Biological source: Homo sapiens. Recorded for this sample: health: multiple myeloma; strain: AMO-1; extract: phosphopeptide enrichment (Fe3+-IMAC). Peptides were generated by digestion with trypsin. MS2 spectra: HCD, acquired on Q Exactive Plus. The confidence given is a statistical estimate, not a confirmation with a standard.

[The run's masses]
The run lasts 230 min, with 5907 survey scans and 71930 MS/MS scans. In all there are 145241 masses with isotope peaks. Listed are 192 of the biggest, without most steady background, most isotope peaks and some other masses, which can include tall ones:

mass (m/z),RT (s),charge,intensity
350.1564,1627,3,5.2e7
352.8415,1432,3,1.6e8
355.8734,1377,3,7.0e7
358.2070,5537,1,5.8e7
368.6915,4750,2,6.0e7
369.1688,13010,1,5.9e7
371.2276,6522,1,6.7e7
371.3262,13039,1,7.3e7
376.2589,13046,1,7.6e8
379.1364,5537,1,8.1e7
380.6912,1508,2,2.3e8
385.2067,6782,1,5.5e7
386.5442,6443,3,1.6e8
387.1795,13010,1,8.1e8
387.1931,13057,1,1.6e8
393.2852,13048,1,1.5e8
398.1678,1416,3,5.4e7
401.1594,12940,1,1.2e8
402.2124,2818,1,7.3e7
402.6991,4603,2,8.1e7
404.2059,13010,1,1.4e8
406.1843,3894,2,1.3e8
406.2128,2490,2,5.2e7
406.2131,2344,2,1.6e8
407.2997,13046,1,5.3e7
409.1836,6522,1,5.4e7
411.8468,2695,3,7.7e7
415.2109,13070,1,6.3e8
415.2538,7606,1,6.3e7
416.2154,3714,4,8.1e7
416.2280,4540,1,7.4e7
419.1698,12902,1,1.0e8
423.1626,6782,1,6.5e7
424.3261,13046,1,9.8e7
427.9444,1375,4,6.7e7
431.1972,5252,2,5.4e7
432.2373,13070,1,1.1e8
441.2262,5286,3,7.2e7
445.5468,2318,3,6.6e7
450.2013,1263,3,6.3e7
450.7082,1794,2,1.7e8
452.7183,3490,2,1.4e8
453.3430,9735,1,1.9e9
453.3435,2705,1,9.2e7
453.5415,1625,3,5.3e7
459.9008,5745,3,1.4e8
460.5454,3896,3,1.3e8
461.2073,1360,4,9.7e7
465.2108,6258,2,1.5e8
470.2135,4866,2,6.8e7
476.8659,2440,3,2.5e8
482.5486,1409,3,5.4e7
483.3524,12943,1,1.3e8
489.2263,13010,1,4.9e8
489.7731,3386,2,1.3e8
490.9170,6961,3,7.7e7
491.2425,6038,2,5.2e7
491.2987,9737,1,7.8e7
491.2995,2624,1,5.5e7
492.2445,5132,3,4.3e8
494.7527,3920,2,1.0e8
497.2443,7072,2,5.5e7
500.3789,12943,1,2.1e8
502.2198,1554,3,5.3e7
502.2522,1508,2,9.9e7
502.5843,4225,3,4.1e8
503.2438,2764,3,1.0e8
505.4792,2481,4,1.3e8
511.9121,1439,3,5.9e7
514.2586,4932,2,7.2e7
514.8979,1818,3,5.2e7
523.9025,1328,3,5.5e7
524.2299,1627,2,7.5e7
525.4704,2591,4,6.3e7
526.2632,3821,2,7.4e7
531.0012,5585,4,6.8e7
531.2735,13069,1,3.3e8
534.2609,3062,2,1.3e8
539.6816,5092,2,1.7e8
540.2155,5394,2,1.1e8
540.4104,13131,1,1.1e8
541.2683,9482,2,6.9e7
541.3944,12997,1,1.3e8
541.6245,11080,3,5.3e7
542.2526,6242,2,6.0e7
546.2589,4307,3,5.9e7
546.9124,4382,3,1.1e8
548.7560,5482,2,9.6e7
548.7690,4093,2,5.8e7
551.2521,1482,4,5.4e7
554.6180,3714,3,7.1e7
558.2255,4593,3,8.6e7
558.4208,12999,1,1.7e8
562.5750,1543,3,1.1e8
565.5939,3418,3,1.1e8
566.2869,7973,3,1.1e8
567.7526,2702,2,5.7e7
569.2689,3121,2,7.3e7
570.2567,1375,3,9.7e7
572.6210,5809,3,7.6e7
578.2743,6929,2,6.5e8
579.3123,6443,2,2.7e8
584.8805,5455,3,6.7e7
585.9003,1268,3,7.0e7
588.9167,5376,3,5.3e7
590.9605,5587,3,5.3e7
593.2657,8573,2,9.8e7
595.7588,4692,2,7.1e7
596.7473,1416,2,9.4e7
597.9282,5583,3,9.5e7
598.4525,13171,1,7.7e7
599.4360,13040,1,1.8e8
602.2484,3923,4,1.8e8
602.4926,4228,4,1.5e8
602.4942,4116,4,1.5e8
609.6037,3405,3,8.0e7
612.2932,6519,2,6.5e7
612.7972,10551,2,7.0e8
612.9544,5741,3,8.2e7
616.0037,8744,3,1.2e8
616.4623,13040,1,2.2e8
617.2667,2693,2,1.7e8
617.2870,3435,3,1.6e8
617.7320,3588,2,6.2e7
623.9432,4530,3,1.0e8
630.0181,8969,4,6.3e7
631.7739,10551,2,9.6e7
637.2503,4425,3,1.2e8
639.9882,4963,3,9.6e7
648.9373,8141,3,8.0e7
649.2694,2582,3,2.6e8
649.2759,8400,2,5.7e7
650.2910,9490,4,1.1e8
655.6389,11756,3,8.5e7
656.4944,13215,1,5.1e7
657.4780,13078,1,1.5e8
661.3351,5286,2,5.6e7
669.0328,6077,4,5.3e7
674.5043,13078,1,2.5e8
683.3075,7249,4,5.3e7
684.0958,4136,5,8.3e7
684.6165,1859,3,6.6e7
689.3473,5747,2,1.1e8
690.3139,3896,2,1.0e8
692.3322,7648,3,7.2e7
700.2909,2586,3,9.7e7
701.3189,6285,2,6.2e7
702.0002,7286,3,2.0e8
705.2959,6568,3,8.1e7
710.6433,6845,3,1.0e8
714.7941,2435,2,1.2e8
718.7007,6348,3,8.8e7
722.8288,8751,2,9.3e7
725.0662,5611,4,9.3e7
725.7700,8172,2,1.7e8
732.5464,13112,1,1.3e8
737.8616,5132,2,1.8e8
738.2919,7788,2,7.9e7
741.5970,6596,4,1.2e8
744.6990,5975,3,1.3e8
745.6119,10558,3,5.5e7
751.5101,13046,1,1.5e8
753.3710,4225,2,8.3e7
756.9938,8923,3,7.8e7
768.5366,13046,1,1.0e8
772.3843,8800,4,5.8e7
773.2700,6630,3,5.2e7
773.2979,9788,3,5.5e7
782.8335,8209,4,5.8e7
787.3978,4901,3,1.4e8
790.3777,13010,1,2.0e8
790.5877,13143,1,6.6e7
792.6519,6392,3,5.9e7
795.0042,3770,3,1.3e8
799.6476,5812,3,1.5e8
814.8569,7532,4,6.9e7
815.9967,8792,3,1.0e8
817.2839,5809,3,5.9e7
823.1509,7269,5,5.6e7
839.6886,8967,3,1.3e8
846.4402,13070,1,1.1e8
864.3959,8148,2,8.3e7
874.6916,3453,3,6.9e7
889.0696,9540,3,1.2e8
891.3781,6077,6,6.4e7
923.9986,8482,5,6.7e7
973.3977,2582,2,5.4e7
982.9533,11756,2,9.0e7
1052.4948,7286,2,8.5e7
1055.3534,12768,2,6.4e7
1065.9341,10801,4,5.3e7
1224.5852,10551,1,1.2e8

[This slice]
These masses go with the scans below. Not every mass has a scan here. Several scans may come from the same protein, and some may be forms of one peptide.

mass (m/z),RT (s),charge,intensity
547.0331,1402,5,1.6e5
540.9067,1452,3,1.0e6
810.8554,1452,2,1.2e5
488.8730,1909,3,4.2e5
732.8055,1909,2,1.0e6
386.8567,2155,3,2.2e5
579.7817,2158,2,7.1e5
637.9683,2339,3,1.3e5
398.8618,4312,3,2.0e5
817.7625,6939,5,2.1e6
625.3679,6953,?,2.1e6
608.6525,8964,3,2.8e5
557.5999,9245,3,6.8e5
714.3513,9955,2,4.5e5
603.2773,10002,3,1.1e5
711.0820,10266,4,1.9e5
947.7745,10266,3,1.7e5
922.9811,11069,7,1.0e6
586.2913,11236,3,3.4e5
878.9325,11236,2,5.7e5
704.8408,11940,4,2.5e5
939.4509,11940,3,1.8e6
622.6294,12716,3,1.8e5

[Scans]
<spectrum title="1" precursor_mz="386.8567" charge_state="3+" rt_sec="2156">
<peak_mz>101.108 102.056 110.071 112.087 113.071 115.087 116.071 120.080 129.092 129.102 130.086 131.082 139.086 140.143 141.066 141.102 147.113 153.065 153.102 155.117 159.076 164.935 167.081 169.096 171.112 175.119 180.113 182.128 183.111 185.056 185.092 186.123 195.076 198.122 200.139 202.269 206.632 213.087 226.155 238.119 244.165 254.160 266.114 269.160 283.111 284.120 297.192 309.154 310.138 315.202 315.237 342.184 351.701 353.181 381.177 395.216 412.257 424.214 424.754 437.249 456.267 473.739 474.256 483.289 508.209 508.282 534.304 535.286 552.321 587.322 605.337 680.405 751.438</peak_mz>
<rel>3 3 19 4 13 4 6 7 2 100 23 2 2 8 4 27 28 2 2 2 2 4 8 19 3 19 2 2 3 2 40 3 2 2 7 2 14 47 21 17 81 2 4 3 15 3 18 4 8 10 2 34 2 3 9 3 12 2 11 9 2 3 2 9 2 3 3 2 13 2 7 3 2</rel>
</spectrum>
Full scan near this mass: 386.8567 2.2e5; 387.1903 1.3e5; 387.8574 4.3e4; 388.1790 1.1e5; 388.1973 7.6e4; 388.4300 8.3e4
Best candidate: PDPAKS[Phospho]APAPK
Confidence in the match: 0.99
Source protein: Histone H2B type 1-H (H2BC9, Q93079) (or a close relative)
Ions assigned: y1-H2O (129.10); y2 (244.17); b2 (213.09); a2 (185.09); y1 (147.11); PA-CO internal (141.10); y1-NH3 (130.09); y2-H2O (226.16); PA internal (169.10); y3-H2O (297.19); y4++ (206.63); y6-H3PO4 (552.32); y4 (412.26); y9-H3PO4++ (424.75); y3 (315.20); y5 (483.29); b4 (381.18); b3 (310.14); AK internal (200.14); y7-H3PO4 (680.41); immonium K (101.11); y9++ (473.74); a4 (353.18); y8-H3PO4 (751.44); b2-H2O (195.08)

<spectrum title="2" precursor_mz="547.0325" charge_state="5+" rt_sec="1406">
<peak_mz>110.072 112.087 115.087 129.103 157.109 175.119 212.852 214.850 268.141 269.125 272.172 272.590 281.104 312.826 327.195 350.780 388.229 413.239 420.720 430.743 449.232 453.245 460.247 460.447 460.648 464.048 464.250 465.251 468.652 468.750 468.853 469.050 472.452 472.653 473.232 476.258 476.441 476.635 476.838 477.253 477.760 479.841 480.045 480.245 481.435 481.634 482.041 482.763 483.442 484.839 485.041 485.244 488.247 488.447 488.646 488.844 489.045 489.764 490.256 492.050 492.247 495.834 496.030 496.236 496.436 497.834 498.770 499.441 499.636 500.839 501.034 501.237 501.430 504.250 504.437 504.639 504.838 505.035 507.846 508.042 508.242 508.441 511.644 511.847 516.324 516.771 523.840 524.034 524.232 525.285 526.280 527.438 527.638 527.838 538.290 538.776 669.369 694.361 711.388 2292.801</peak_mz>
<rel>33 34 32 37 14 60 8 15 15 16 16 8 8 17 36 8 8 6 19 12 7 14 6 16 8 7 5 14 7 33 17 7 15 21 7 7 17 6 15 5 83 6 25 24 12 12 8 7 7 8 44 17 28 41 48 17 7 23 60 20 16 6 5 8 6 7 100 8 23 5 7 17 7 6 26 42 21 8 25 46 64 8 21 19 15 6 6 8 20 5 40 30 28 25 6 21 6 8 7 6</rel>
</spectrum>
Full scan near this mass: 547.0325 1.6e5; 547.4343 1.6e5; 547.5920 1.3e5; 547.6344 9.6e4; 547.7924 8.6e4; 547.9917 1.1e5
Best candidate: none found

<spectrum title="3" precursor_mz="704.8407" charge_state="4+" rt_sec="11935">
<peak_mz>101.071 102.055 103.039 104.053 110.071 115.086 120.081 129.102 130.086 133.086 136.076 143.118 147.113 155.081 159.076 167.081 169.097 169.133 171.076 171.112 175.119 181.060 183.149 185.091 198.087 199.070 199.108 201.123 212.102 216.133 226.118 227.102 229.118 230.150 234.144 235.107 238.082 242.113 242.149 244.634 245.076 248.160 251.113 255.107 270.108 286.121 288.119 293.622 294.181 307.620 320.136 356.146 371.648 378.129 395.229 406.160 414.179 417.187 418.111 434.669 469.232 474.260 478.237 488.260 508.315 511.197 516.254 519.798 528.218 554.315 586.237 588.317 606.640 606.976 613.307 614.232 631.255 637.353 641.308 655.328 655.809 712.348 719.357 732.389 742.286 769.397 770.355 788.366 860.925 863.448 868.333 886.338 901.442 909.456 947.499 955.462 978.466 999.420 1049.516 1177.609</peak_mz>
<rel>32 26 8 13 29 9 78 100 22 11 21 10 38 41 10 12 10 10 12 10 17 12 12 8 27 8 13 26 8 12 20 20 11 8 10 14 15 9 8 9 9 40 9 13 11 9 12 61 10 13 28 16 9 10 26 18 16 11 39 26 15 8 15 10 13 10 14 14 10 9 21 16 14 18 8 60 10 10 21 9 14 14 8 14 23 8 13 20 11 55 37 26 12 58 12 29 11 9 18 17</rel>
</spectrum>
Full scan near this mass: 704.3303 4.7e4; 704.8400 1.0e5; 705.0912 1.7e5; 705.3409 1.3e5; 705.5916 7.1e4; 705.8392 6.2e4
Best candidate: [Acetyl]-AHS[Phospho]PVQSGLPGMQNLKADPEELFTK
Confidence in the match: 0.99
Source protein: Isoform A of Serine/threonine-protein kinase 24 (STK24, Q9Y6E0-2)
Ions assigned: y1-H2O (129.10); immonium F (120.08); b5 (614.23); y16++ (909.46); y7 (863.45); PG internal (155.08); y2 (248.16); b3 (418.11); y1 (147.11); b8-H2O (868.33); immonium Q (101.07); immonium H (110.07); b3-H3PO4 (320.14); immonium E (102.06); b8-H2O++ (434.67); y3 (395.23); b8 (886.34); b6 (742.29); y1-NH3 (130.09); PGMQNL internal (641.31); a5 (586.24); PE internal (227.10); b8-H3PO4 (788.37); b7-H2O++ (406.16); y9 (1049.52); y16+++ iso1 (606.98); y10 (1177.61); PGMQ internal (414.18); PEE internal (356.15); y16+++ (606.64); b5-H3PO4 (516.25); immonium M (104.05); PE-CO internal (199.11); y4 (508.32); b5++ (307.62); b9-H3PO4 (901.44); y8 (978.47); b4-H3PO4 (417.19); y15++ (860.93); GL internal (171.11); y5 (637.35); GL-CO internal (143.12); b2 (251.11); b9 (999.42); b6++ (371.65); PGM internal (286.12); y2-H2O (230.15)

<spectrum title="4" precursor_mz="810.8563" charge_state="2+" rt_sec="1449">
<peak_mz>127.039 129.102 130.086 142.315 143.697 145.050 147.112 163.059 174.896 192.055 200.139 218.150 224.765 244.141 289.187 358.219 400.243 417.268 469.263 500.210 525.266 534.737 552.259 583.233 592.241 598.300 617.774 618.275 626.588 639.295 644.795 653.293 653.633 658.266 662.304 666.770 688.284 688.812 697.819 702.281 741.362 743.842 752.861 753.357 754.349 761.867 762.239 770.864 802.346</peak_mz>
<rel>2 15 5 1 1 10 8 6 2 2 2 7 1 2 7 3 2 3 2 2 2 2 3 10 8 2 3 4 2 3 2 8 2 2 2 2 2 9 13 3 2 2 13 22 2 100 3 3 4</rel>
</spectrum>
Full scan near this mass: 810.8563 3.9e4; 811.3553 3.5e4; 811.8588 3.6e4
Best candidate: RSRS[Phospho]ESETSTMAAK
Confidence in the match: 0.55
Alternatives: RSRSESETS[Phospho]TMAAK (confidence 0.15); RSRSES[Phospho]ETSTMAAK (confidence 0.10); RSRSESETST[Phospho]MAAK (confidence 0.10)
The peaks do not settle the modification site.
Source protein: Protein ARK2N (ARK2N, Q96B23)
Ions assigned for the leading candidate: p-H3PO4++ (761.87); y1-H2O (129.10); b13-H3PO4++ (688.81); b12-H3PO4++ (653.29); y1 (147.11); b10-H2O++ (592.24); y2 (218.15); y3 (289.19); y1-NH3 (130.09); b11-H3PO4++ iso1 (618.28); p-NH3++ (802.35); b11-H3PO4++ (617.77); b10-H3PO4++ (552.26); b12++ (702.28); y2-H2O (200.14); b3 (400.24); b4-H3PO4 (469.26); b5-H3PO4 (598.30); b11++ (666.77); b2 (244.14); b11-NH3++ (658.27)

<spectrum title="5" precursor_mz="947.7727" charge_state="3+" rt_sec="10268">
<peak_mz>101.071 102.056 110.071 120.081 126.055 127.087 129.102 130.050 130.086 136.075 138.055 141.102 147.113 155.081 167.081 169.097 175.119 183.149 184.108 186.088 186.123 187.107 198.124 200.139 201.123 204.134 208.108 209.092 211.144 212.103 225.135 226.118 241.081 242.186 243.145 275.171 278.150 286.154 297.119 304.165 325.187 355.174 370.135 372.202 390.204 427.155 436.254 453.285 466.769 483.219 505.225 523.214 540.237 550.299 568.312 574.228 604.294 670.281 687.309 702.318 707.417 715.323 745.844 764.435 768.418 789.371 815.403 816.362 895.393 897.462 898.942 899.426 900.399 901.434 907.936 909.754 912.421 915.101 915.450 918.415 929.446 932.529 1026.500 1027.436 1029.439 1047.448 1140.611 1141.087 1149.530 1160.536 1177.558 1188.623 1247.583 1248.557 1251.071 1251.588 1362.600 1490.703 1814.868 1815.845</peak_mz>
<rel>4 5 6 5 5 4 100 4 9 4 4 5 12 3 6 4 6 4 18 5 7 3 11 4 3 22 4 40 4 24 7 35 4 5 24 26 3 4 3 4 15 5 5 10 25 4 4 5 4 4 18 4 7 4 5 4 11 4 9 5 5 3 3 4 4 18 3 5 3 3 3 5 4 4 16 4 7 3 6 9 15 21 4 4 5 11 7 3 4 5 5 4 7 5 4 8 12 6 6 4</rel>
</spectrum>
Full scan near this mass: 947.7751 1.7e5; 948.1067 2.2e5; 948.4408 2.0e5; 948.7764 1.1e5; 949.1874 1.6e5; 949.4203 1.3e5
Best candidate: NKFGS[Phospho]ADNIPNLKDSLEEGQVDDAGK
Confidence in the match: 0.99
Source protein: Transmembrane and coiled-coil domains protein 1 (TMCC1, O94876)
Ions assigned: y1-H2O (129.10); b2-NH3 (226.12); y3 (275.17); y4 (390.20); PN internal (212.10); b2 (243.15); y2 (204.13); y5 (505.23); y8 (789.37); PN-CO internal (184.11); y17++ (907.94); NIP internal (325.19); b9-H3PO4 (929.45); y13 (1362.60); y1 (147.11); y6 (604.29); y10 (1047.45); b3-H2O (372.20); y9 (918.42); y1-NH3 (130.09); y12 (1247.58); y2-H2O (186.12); b2-H2O (225.14); y17 (1814.87); y14 (1490.70); immonium E (102.06); b8-H3PO4 (816.36); GQ internal (186.09); PNLK internal (453.29); b22-H3PO4++ (1177.56); b7-H3PO4 (702.32); y11 (1160.54); PNLKD internal (568.31); y10-H2O (1029.44); immonium F (120.08); y17-NH3++ (899.43); LK internal (242.19); IP internal (211.14); immonium Q (101.07); y9-H2O (900.40); b9 (1027.44); b10-H3PO4 (1026.50); y25+++ (909.75); IP-CO internal (183.15); y24-H3PO4++ (1251.07); y2-NH3 (187.11); y7-NH3 (715.32); SL internal (201.12); y17-H2O++ (898.94); y14++ (745.84); p-H3PO4+++ (915.10)

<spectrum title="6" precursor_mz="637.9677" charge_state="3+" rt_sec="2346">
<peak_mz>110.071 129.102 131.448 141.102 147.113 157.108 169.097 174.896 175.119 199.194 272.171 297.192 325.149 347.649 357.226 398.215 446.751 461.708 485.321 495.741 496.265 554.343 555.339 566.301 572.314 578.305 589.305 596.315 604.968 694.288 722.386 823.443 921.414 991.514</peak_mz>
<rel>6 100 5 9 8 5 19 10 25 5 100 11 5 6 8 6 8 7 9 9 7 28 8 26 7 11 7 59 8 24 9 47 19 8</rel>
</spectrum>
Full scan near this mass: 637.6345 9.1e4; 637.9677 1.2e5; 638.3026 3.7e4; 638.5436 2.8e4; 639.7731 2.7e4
Best candidate: ISRKS[Phospho]PGDPAKPASS[Phospho]PR via the M+1 peak
Confidence in the match: 0.90
Alternatives: ISRKS[Phospho]PGDPAKPAS[Phospho]SPR via the M+1 peak (confidence 0.05)
The peaks do not settle the modification site.
Source protein: Holliday junction recognition protein (HJURP, Q8NCD3)
Ions assigned for the leading candidate: y2 (272.17); y6-H3PO4 (596.32); b8-H3PO4 (823.44); b5-H3PO4 (554.34); y1 (175.12); y6 (694.29); PA internal (169.10); b8 (921.41); PAK internal (297.19); y9++ (495.74); b4 (485.32); PA-CO internal (141.10); p-H3PO4+++ (604.97); b10-H3PO4 (991.51); y9-H3PO4++ (446.75); b3 (357.23); b10-H3PO4++ (496.27); y6++ (347.65); y1-H2O (157.11)

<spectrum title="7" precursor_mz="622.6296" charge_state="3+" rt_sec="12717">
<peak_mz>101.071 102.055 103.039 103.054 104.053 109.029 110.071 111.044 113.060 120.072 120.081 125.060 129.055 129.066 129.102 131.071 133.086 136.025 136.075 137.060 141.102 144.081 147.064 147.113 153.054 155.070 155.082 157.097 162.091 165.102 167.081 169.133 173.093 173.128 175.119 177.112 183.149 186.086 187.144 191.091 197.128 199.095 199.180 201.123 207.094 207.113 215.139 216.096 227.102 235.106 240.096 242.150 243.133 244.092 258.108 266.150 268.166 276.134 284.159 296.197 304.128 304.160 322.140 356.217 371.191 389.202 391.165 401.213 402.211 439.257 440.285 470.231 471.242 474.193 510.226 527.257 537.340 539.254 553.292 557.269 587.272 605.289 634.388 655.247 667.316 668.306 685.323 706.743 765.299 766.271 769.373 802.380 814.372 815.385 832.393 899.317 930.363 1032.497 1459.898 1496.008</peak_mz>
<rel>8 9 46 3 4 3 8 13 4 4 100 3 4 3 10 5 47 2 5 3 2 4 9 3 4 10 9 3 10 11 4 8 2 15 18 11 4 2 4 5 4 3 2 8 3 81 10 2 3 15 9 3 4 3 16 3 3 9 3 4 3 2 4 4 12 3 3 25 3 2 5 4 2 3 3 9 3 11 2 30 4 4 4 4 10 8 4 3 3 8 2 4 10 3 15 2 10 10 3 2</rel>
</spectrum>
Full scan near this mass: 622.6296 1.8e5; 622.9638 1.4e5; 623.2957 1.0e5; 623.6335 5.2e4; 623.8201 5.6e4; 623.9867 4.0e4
Best candidate: SFSSTLLSIFQSS[Phospho]PER
Confidence in the match: 0.95
Source protein: Melanoma-associated antigen C1 (MAGEC1, O60732)
Ions assigned: immonium F (120.08); a2 (207.11); y5-H3PO4 (557.27); y3 (401.21); y1 (175.12); y7-H3PO4 (832.39); LS-CO internal (173.13); b2 (235.11); y7 (930.36); TL internal (215.14); y9-H3PO4 (1032.50); immonium E (102.06); FQ internal (276.13); LS internal (201.12); y6-NH3 (766.27); immonium Q (101.07); y4-H3PO4 (470.23); b3 (322.14); y5 (655.25); TL-H2O internal (197.13); b6-H2O (605.29); TL-CO internal (187.14); y6-H3PO4 (685.32); SSTL internal (389.20); b3-H2O (304.13); y6-H2O (765.30); PE internal (227.10); b4-H2O (391.17); b5 (510.23); y2 (304.16); QS internal (216.10)

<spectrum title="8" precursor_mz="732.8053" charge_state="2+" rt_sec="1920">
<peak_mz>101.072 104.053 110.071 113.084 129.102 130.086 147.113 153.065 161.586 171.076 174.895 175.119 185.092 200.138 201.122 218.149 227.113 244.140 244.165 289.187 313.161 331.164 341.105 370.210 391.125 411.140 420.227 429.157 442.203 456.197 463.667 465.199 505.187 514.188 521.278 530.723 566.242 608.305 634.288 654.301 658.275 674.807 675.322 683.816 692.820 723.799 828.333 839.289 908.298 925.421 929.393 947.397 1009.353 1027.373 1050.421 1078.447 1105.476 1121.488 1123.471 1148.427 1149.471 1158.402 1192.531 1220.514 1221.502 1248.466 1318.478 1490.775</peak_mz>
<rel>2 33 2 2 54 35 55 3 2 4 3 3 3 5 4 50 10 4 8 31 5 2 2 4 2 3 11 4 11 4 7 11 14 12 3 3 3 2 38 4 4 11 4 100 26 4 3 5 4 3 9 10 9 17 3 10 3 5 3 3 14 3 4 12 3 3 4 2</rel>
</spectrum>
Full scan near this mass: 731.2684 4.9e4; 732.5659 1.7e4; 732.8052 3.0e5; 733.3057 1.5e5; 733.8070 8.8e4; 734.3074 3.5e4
Best candidate: SRS[Phospho]ESETSTMAAK
Confidence in the match: 0.98
Source protein: Protein ARK2N (ARK2N, Q96B23)
Ions assigned: p-H3PO4++ (683.82); y1 (147.11); y1-H2O (129.10); y2 (218.15); y1-NH3 (130.09); immonium M (104.05); y3 (289.19); b9-H2O (1027.37); b11-H3PO4 (1149.47); b12-H3PO4 (1220.51); b9-H2O++ (514.19); b4-H3PO4 (442.20); y4 (420.23); b10-H3PO4 (1078.45); b2-NH3 (227.11); b9-H3PO4 (947.40); b8-H2O++ (463.67); b7-H2O (839.29); b3-H3PO4 (313.16); y2-H2O (200.14); p-H2O++ (723.80); b2 (244.14); b6-H3PO4 (658.28); b7++ (429.16); b12 (1318.48); y2-NH3 (201.12); b10-H2O (1158.40); y9 (925.42); b3 (411.14); y5 (521.28); y6 (608.31)

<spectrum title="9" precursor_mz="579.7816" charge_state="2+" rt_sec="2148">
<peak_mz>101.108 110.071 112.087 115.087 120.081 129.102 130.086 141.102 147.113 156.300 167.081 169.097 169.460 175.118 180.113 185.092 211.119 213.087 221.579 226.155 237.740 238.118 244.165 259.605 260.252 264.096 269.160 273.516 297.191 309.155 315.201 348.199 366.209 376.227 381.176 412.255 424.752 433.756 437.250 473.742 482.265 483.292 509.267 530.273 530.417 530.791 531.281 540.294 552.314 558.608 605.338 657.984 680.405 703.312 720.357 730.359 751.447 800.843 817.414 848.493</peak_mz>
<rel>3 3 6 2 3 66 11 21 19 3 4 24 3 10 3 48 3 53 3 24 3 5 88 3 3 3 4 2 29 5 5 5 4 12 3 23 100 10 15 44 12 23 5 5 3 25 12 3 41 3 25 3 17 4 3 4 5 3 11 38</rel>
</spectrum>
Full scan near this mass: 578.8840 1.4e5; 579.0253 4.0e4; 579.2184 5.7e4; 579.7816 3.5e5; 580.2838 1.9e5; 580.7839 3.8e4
The same neutral mass as scan 1, in a different charge state and at about the same time. Shared peaks include scan 1's b2, b4, y1, y2, y3, y4, y5 and y9++.
Best candidate: PDPAKS[Phospho]APAPK
Confidence in the match: 0.99
Source protein: Histone H2B type 1-H (H2BC9, Q93079) (or a close relative)
Ions assigned: y9-H3PO4++ (424.75); y2 (244.17); y1-H2O (129.10); b2 (213.09); a2 (185.09); y9++ (473.74); y6-H3PO4 (552.31); y9-H3PO4 (848.49); y3-H2O (297.19); p-H3PO4++ (530.79); y2-H2O (226.16); PA internal (169.10); y4 (412.26); y5 (483.29); PA-CO internal (141.10); y1 (147.11); y7-H3PO4 (680.41); y10-H3PO4++ (482.27); y8-H3PO4++ (376.23); y1-NH3 (130.09); b9-H3PO4 (817.41); y8-H3PO4 (751.45); y3 (315.20); b5 (509.27); immonium K (101.11); b4 (381.18)

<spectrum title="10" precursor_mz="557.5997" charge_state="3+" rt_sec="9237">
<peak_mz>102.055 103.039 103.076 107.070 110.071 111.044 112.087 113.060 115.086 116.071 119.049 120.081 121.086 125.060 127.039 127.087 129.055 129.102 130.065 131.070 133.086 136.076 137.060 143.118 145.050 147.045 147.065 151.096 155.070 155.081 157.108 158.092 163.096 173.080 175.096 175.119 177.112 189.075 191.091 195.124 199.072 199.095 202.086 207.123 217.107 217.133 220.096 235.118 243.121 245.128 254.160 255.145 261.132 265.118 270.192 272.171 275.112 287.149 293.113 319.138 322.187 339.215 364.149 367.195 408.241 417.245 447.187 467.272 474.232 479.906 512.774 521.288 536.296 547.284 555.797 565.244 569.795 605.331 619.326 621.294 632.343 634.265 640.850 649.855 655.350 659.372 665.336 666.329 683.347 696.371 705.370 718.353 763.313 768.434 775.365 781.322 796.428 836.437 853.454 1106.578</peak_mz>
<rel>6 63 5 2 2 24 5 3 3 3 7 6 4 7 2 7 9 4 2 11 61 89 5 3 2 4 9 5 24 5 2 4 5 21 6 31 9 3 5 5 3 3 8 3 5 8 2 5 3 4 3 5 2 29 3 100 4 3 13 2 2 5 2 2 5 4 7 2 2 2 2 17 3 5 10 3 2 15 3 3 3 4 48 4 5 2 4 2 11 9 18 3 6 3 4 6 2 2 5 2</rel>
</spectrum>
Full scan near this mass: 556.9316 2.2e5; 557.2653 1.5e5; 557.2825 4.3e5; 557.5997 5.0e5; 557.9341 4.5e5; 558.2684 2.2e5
Best candidate: YEAVS[Phospho]PERLELER
Confidence in the match: 0.99
Source protein: Mastermind-like protein 1 (MAML1, Q92585)
Ions assigned: immonium Y (136.08); y11-H3PO4++ (640.85); y1 (175.12); a2 (265.12); y12-H3PO4++ (705.37); y8++ (521.29); y10-H3PO4++ (605.33); b2 (293.11); y9-H3PO4++ (555.80); immonium E (102.06); immonium R-NH3 (112.09); y6++ (408.24); y3 (417.25); y1-NH3 (158.09); y5 (659.37); y8-NH3++ (512.77); b3 (364.15); y1-H2O (157.11)

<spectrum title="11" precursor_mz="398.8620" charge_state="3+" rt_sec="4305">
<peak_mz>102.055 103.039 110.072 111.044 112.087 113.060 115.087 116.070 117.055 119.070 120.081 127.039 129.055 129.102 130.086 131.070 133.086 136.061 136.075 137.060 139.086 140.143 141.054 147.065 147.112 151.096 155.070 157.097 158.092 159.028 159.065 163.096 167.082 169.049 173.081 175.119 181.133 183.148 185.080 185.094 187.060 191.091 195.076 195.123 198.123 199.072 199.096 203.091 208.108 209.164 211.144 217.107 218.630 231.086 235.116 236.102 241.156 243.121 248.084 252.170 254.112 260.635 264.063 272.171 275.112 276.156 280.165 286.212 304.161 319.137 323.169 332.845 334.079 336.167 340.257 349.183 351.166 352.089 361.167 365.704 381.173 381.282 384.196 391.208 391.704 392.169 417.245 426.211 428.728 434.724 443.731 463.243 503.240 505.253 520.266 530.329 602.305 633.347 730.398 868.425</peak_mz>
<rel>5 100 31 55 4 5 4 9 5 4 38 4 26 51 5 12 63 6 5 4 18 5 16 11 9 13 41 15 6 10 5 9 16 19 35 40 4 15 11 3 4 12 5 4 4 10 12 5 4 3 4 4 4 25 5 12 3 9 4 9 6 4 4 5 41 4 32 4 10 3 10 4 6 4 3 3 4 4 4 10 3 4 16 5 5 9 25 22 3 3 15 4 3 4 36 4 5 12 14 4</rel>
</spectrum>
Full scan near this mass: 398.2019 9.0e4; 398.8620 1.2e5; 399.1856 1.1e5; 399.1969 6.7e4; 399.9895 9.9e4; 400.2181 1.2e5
Best candidate: LPS[Phospho]SPLGC[Carbamidomethyl]RK
Confidence in the match: 0.50
Alternatives: LPSS[Phospho]PLGC[Carbamidomethyl]RK (confidence 0.40)
The peaks do not settle the modification site.
Source protein: Holliday junction recognition protein (HJURP, Q8NCD3)
Ions assigned for the leading candidate: y1-H2O (129.10); y4 (520.27); b3-H3PO4 (280.17); a2 (183.15); y8-H3PO4++ (443.73); y6 (730.40); y5 (633.35); y6++ (365.70); y1 (147.11); y1-NH3 (130.09); y9+++ (361.17); immonium R-NH3 (112.09); y3 (463.24); b2 (211.14); y4++ (260.64); y4-NH3 (503.24)

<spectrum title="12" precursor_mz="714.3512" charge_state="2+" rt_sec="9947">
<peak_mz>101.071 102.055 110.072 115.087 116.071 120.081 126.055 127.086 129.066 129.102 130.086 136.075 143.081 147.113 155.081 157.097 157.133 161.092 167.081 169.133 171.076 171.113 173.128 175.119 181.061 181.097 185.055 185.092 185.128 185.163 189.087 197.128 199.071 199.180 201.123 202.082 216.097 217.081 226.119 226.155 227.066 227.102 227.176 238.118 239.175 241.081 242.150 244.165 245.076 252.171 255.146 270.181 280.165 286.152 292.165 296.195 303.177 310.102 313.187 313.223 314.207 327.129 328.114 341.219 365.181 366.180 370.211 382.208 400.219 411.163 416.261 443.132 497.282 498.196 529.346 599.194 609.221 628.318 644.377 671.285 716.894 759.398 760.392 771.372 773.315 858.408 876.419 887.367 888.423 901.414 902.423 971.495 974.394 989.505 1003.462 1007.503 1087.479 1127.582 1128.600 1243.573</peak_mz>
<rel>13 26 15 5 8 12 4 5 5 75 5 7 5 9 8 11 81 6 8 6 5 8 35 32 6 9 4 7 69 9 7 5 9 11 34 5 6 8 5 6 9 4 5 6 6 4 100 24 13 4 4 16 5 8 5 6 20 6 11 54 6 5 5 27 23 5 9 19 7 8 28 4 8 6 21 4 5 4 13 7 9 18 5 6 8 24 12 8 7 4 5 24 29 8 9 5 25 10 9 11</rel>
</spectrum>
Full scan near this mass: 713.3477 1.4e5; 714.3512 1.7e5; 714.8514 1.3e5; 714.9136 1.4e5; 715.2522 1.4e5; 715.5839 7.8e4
Best candidate: ALGVISNFQSS[Phospho]PK
Confidence in the match: 0.98
Source protein: Transmembrane and coiled-coil domains protein 1 (TMCC1, O94876)
Ions assigned: b3 (242.15); a2 (157.13); y1-H2O (129.10); b2 (185.13); a4 (313.22); y8 (974.39); b4 (341.22); y9 (1087.48); y2 (244.17); LGV internal (270.18); immonium Q (101.07); y8-H3PO4 (876.42); immonium F (120.08); y11 (1243.57); y3-H3PO4 (313.19); y1 (147.11); y6 (773.32); y3 (411.16); y9-H3PO4 (989.51); y7 (887.37); y4-H3PO4 (400.22); y4 (498.20); y2-H2O (226.16); y1-NH3 (130.09); y5-NH3 (609.22)

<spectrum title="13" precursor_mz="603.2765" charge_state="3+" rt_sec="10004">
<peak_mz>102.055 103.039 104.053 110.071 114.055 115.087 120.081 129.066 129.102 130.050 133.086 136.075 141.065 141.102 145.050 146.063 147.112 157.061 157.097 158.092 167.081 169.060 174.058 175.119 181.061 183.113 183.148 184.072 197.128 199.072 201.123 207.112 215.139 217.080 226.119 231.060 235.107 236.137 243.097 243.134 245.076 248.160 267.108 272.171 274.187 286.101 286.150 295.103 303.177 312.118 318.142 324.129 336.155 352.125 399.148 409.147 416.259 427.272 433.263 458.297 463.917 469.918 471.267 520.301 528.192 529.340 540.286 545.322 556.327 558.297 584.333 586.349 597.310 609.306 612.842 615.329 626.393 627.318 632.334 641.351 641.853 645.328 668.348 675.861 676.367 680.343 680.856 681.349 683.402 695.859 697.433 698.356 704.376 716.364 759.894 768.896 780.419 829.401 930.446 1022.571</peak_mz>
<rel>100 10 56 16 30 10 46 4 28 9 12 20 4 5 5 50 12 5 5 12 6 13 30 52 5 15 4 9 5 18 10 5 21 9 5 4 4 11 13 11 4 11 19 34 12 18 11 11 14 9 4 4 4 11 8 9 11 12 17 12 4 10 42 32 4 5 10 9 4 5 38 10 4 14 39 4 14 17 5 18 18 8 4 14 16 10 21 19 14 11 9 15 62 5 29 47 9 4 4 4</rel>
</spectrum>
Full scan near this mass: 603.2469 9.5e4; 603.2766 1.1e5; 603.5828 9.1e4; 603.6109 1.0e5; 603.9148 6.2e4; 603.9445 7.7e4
Best candidate: [Acetyl]-MEGS[Phospho]GGGAGERAPLLGAR
Confidence in the match: 0.99
Source protein: Solute carrier family 15 member 4 (SLC15A4, Q8N697)
Ions assigned: immonium E (102.06); y16-H3PO4++ (704.38); immonium M (104.05); y1 (175.12); a1 (146.06); y17-H3PO4++ (768.90); y13++ (612.84); y12++ (584.33); y10++ (520.30); b1 (174.06); y14++ iso1 (641.85); y14++ (641.35); y15-H3PO4++ iso1 (676.37); y3 (303.18); y6 (626.39); y15-H3PO4++ (675.86); y8++ (427.27); y1-NH3 (158.09); y4 (416.26); y3-NH3 (286.15); y7 (697.43); y5 (529.34); y10-NH3 (1022.57)

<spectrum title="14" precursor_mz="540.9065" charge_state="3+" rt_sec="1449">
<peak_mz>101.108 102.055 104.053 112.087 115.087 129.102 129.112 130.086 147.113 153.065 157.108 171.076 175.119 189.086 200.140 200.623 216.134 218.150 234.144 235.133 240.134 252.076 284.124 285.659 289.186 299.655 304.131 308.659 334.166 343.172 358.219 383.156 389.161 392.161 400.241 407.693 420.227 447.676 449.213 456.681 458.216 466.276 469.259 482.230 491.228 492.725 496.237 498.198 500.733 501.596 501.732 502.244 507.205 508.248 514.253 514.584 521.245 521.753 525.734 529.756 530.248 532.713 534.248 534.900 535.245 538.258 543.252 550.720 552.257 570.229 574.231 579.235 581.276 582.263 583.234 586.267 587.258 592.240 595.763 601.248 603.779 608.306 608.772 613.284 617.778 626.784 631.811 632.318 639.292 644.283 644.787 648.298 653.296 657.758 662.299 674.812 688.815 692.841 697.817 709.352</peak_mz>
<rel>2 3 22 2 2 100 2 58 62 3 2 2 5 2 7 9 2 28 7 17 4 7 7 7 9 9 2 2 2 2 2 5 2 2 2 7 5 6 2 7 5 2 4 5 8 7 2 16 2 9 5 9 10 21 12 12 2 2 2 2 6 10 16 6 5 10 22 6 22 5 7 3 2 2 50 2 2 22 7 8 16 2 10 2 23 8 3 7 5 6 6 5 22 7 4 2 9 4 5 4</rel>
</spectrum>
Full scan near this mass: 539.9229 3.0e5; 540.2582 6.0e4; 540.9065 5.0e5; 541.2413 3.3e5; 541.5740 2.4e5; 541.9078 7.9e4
Against scan 8, this peptide measures about 156.10 Da heavier. Recurring here: scan 8's y1, y2, y3, y4 and y6. Shifted by that mass, divided by the ion's charge: scan 8's b2 to 400.24 (b3 here), b7++ to 507.21 (b8++ here).
Best candidate: RSRS[Phospho]ESETSTMAAK
Confidence in the match: 0.90
Source protein: Protein ARK2N (ARK2N, Q96B23)
Ions assigned: y1-H2O (129.10); y1 (147.11); y1-NH3 (130.09); y2 (218.15); b11-H3PO4++ (617.78); b10-H3PO4++ (552.26); b10-H2O++ (592.24); immonium M (104.05); b12-H3PO4++ (653.30); p-H3PO4+++ (508.25); b4-H3PO4++ (235.13); b8-H2O++ (498.20); b8++ (507.21); b13-H3PO4++ (688.82); b5-H3PO4++ (299.66); b3++ (200.62); y3 (289.19); b10++ (601.25); b7-H3PO4++ (407.69); y2-H2O (200.14); b11-H2O++ (657.76); b7++ (456.68); b4++ (284.12); p-H2O+++ (534.90); b7-H2O++ (447.68); b9++ (550.72); b6-H2O++ (383.16); b8-H3PO4++ (458.22); b9-H3PO4++ (501.73); y4 (420.23); y7 (709.35); b4-H3PO4 (469.26); immonium E (102.06); immonium R-NH3 (112.09); immonium K (101.11); b6-H3PO4++ (343.17); TS-H2O internal (171.08); a1 (129.11); b3 (400.24); b6++ (392.16); TMA internal (304.13); TS internal (189.09); y6 (608.31)

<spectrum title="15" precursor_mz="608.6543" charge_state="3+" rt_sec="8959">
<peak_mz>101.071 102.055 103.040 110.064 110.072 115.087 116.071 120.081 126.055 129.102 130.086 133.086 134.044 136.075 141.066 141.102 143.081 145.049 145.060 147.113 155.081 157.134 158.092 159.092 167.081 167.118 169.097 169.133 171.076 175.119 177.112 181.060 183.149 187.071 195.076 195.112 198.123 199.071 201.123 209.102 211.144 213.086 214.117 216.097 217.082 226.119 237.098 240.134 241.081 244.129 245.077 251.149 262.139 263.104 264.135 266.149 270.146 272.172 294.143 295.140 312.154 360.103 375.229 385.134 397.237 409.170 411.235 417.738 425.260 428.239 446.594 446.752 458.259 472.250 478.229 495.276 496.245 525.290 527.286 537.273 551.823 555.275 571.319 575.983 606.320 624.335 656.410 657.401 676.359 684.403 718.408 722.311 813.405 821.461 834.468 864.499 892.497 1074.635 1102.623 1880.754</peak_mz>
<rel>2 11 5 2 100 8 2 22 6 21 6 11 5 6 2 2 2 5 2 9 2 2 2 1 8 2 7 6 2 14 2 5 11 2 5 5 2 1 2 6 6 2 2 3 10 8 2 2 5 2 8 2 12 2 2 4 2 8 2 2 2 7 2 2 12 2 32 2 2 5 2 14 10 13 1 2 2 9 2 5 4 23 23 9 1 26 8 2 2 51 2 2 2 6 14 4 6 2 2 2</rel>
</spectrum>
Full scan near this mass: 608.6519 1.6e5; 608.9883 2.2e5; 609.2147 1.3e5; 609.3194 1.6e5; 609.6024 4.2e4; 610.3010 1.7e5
Best candidate: LRSDVIHAPLPS[Phospho]PVDK
Confidence in the match: 0.99
Source protein: Sarcolemmal membrane-associated protein (SLMAP, Q14BN4)
Ions assigned: immonium H (110.07); b6 (684.40); b7++ (411.24); y6-H3PO4 (624.34); b5 (571.32); y1-H2O (129.10); y8-H3PO4 (834.47); b8++ (446.75); b4 (472.25); y2 (262.14); PL-CO internal (183.15); y4 (458.26); y1 (147.11); a6 (656.41); AP internal (169.10); b7 (821.46); b8 (892.50); y1-NH3 (130.09); HA internal (209.10); PL internal (211.14); b10++ (551.82); a8 (864.50); y6 (722.31); AP-CO internal (141.10); PVD internal (312.15); y2-H2O (244.13); IH internal (251.15); y8-H3PO4++ (417.74); y5-H3PO4 (527.29); b9++ (495.28)

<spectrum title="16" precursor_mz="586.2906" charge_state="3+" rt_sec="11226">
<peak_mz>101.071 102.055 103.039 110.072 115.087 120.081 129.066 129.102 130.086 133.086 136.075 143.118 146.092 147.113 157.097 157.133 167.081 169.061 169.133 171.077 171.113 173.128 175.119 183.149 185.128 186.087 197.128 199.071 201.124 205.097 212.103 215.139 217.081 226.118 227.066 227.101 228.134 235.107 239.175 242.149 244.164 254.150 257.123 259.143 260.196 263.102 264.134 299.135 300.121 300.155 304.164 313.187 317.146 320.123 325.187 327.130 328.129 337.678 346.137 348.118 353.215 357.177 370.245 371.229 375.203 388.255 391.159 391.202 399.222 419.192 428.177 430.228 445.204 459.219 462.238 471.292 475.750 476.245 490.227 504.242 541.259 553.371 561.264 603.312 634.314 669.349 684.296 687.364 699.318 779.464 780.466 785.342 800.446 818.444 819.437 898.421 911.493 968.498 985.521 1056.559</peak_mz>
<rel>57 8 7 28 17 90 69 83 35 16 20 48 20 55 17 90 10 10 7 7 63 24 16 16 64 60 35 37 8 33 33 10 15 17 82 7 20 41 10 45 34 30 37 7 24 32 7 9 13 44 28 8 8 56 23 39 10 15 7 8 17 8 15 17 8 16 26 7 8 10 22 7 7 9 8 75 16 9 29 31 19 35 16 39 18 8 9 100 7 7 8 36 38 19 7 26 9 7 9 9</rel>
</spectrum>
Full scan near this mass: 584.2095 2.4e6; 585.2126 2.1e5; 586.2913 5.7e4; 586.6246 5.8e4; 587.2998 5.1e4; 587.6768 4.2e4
Best candidate: LADFGVAGQLTDT[Phospho]QIK
Confidence in the match: 0.98
Source protein: Isoform A of Serine/threonine-protein kinase 24 (STK24, Q9Y6E0-2) (or a close relative)
Ions assigned: y6-H3PO4 (687.36); a2 (157.13); immonium F (120.08); y1-H2O (129.10); y4-H3PO4 (471.29); b2 (185.13); immonium Q (101.07); DFG internal (320.12); y1 (147.11); b3 (300.16); b6 (603.31); y7-H3PO4 (800.45); AGQ internal (257.12); y6 (785.34); y1-NH3 (130.09); b5 (504.24); FGV internal (304.16); ADFG internal (391.16); y7 (898.42); y2 (260.20); GVA internal (228.13); y3-NH3 (371.23); y3 (388.26); y3-H2O (370.25); DFGV internal (419.19); y5 (684.30); y10-H3PO4 (1056.56); y9-H3PO4 (985.52); FGVA internal (375.20)

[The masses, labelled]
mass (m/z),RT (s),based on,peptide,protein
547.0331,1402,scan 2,no label,-
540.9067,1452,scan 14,RSRS[Phospho]ESETSTMAAK,ARK2N
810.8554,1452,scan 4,RSRS[Phospho]ESETSTMAAK (site uncertain),ARK2N
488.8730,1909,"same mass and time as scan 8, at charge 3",SRS[Phospho]ESETSTMAAK,ARK2N
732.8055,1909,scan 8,SRS[Phospho]ESETSTMAAK,ARK2N
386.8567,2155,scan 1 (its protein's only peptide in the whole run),PDPAKS[Phospho]APAPK,H2BC9 (or a close relative) (rests on one peptide)
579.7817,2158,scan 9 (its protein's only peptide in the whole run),PDPAKS[Phospho]APAPK,H2BC9 (or a close relative) (rests on one peptide)
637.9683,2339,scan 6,ISRKS[Phospho]PGDPAKPASS[Phospho]PR via the M+1 peak (site uncertain),HJURP
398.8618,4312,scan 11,LPS[Phospho]SPLGC[Carbamidomethyl]RK (site uncertain),HJURP
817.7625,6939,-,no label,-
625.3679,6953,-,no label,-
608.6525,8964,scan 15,LRSDVIHAPLPS[Phospho]PVDK,SLMAP
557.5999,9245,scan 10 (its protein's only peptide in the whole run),YEAVS[Phospho]PERLELER,MAML1 (rests on one peptide)
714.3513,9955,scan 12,ALGVISNFQSS[Phospho]PK,TMCC1
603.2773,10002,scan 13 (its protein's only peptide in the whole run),[Acetyl]-MEGS[Phospho]GGGAGERAPLLGAR,SLC15A4 (rests on one peptide)
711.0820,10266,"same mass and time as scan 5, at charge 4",NKFGS[Phospho]ADNIPNLKDSLEEGQVDDAGK,TMCC1
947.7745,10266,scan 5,NKFGS[Phospho]ADNIPNLKDSLEEGQVDDAGK,TMCC1
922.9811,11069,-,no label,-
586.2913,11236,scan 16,LADFGVAGQLTDT[Phospho]QIK,STK24 (or a close relative)
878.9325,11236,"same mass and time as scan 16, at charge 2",LADFGVAGQLTDT[Phospho]QIK,STK24 (or a close relative)
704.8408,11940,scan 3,[Acetyl]-AHS[Phospho]PVQSGLPGMQNLKADPEELFTK,STK24
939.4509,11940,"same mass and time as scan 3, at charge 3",[Acetyl]-AHS[Phospho]PVQSGLPGMQNLKADPEELFTK,STK24
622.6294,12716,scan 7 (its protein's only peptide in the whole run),SFSSTLLSIFQSS[Phospho]PER,MAGEC1 (rests on one peptide)

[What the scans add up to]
- Scans 3 and 16: 2 peptides of Isoform A of Serine/threonine-protein kinase 24 (STK24, Q9Y6E0-2). These scans cover residues 2-26 and 160-175 of its 431 residues. 1 of the peptides could also come from a close relative.
- Scans 4, 8 and 14: 2 peptides of Protein ARK2N (ARK2N, Q96B23). These scans cover residues 142-155 of its 404 residues.
- Scans 5 and 12: 2 peptides of Transmembrane and coiled-coil domains protein 1 (TMCC1, O94876). These scans cover residues 378-416 of its 653 residues.
- Scans 6 and 11: 2 peptides of Holliday junction recognition protein (HJURP, Q8NCD3). These scans cover residues 197-213 and 639-648 of its 748 residues.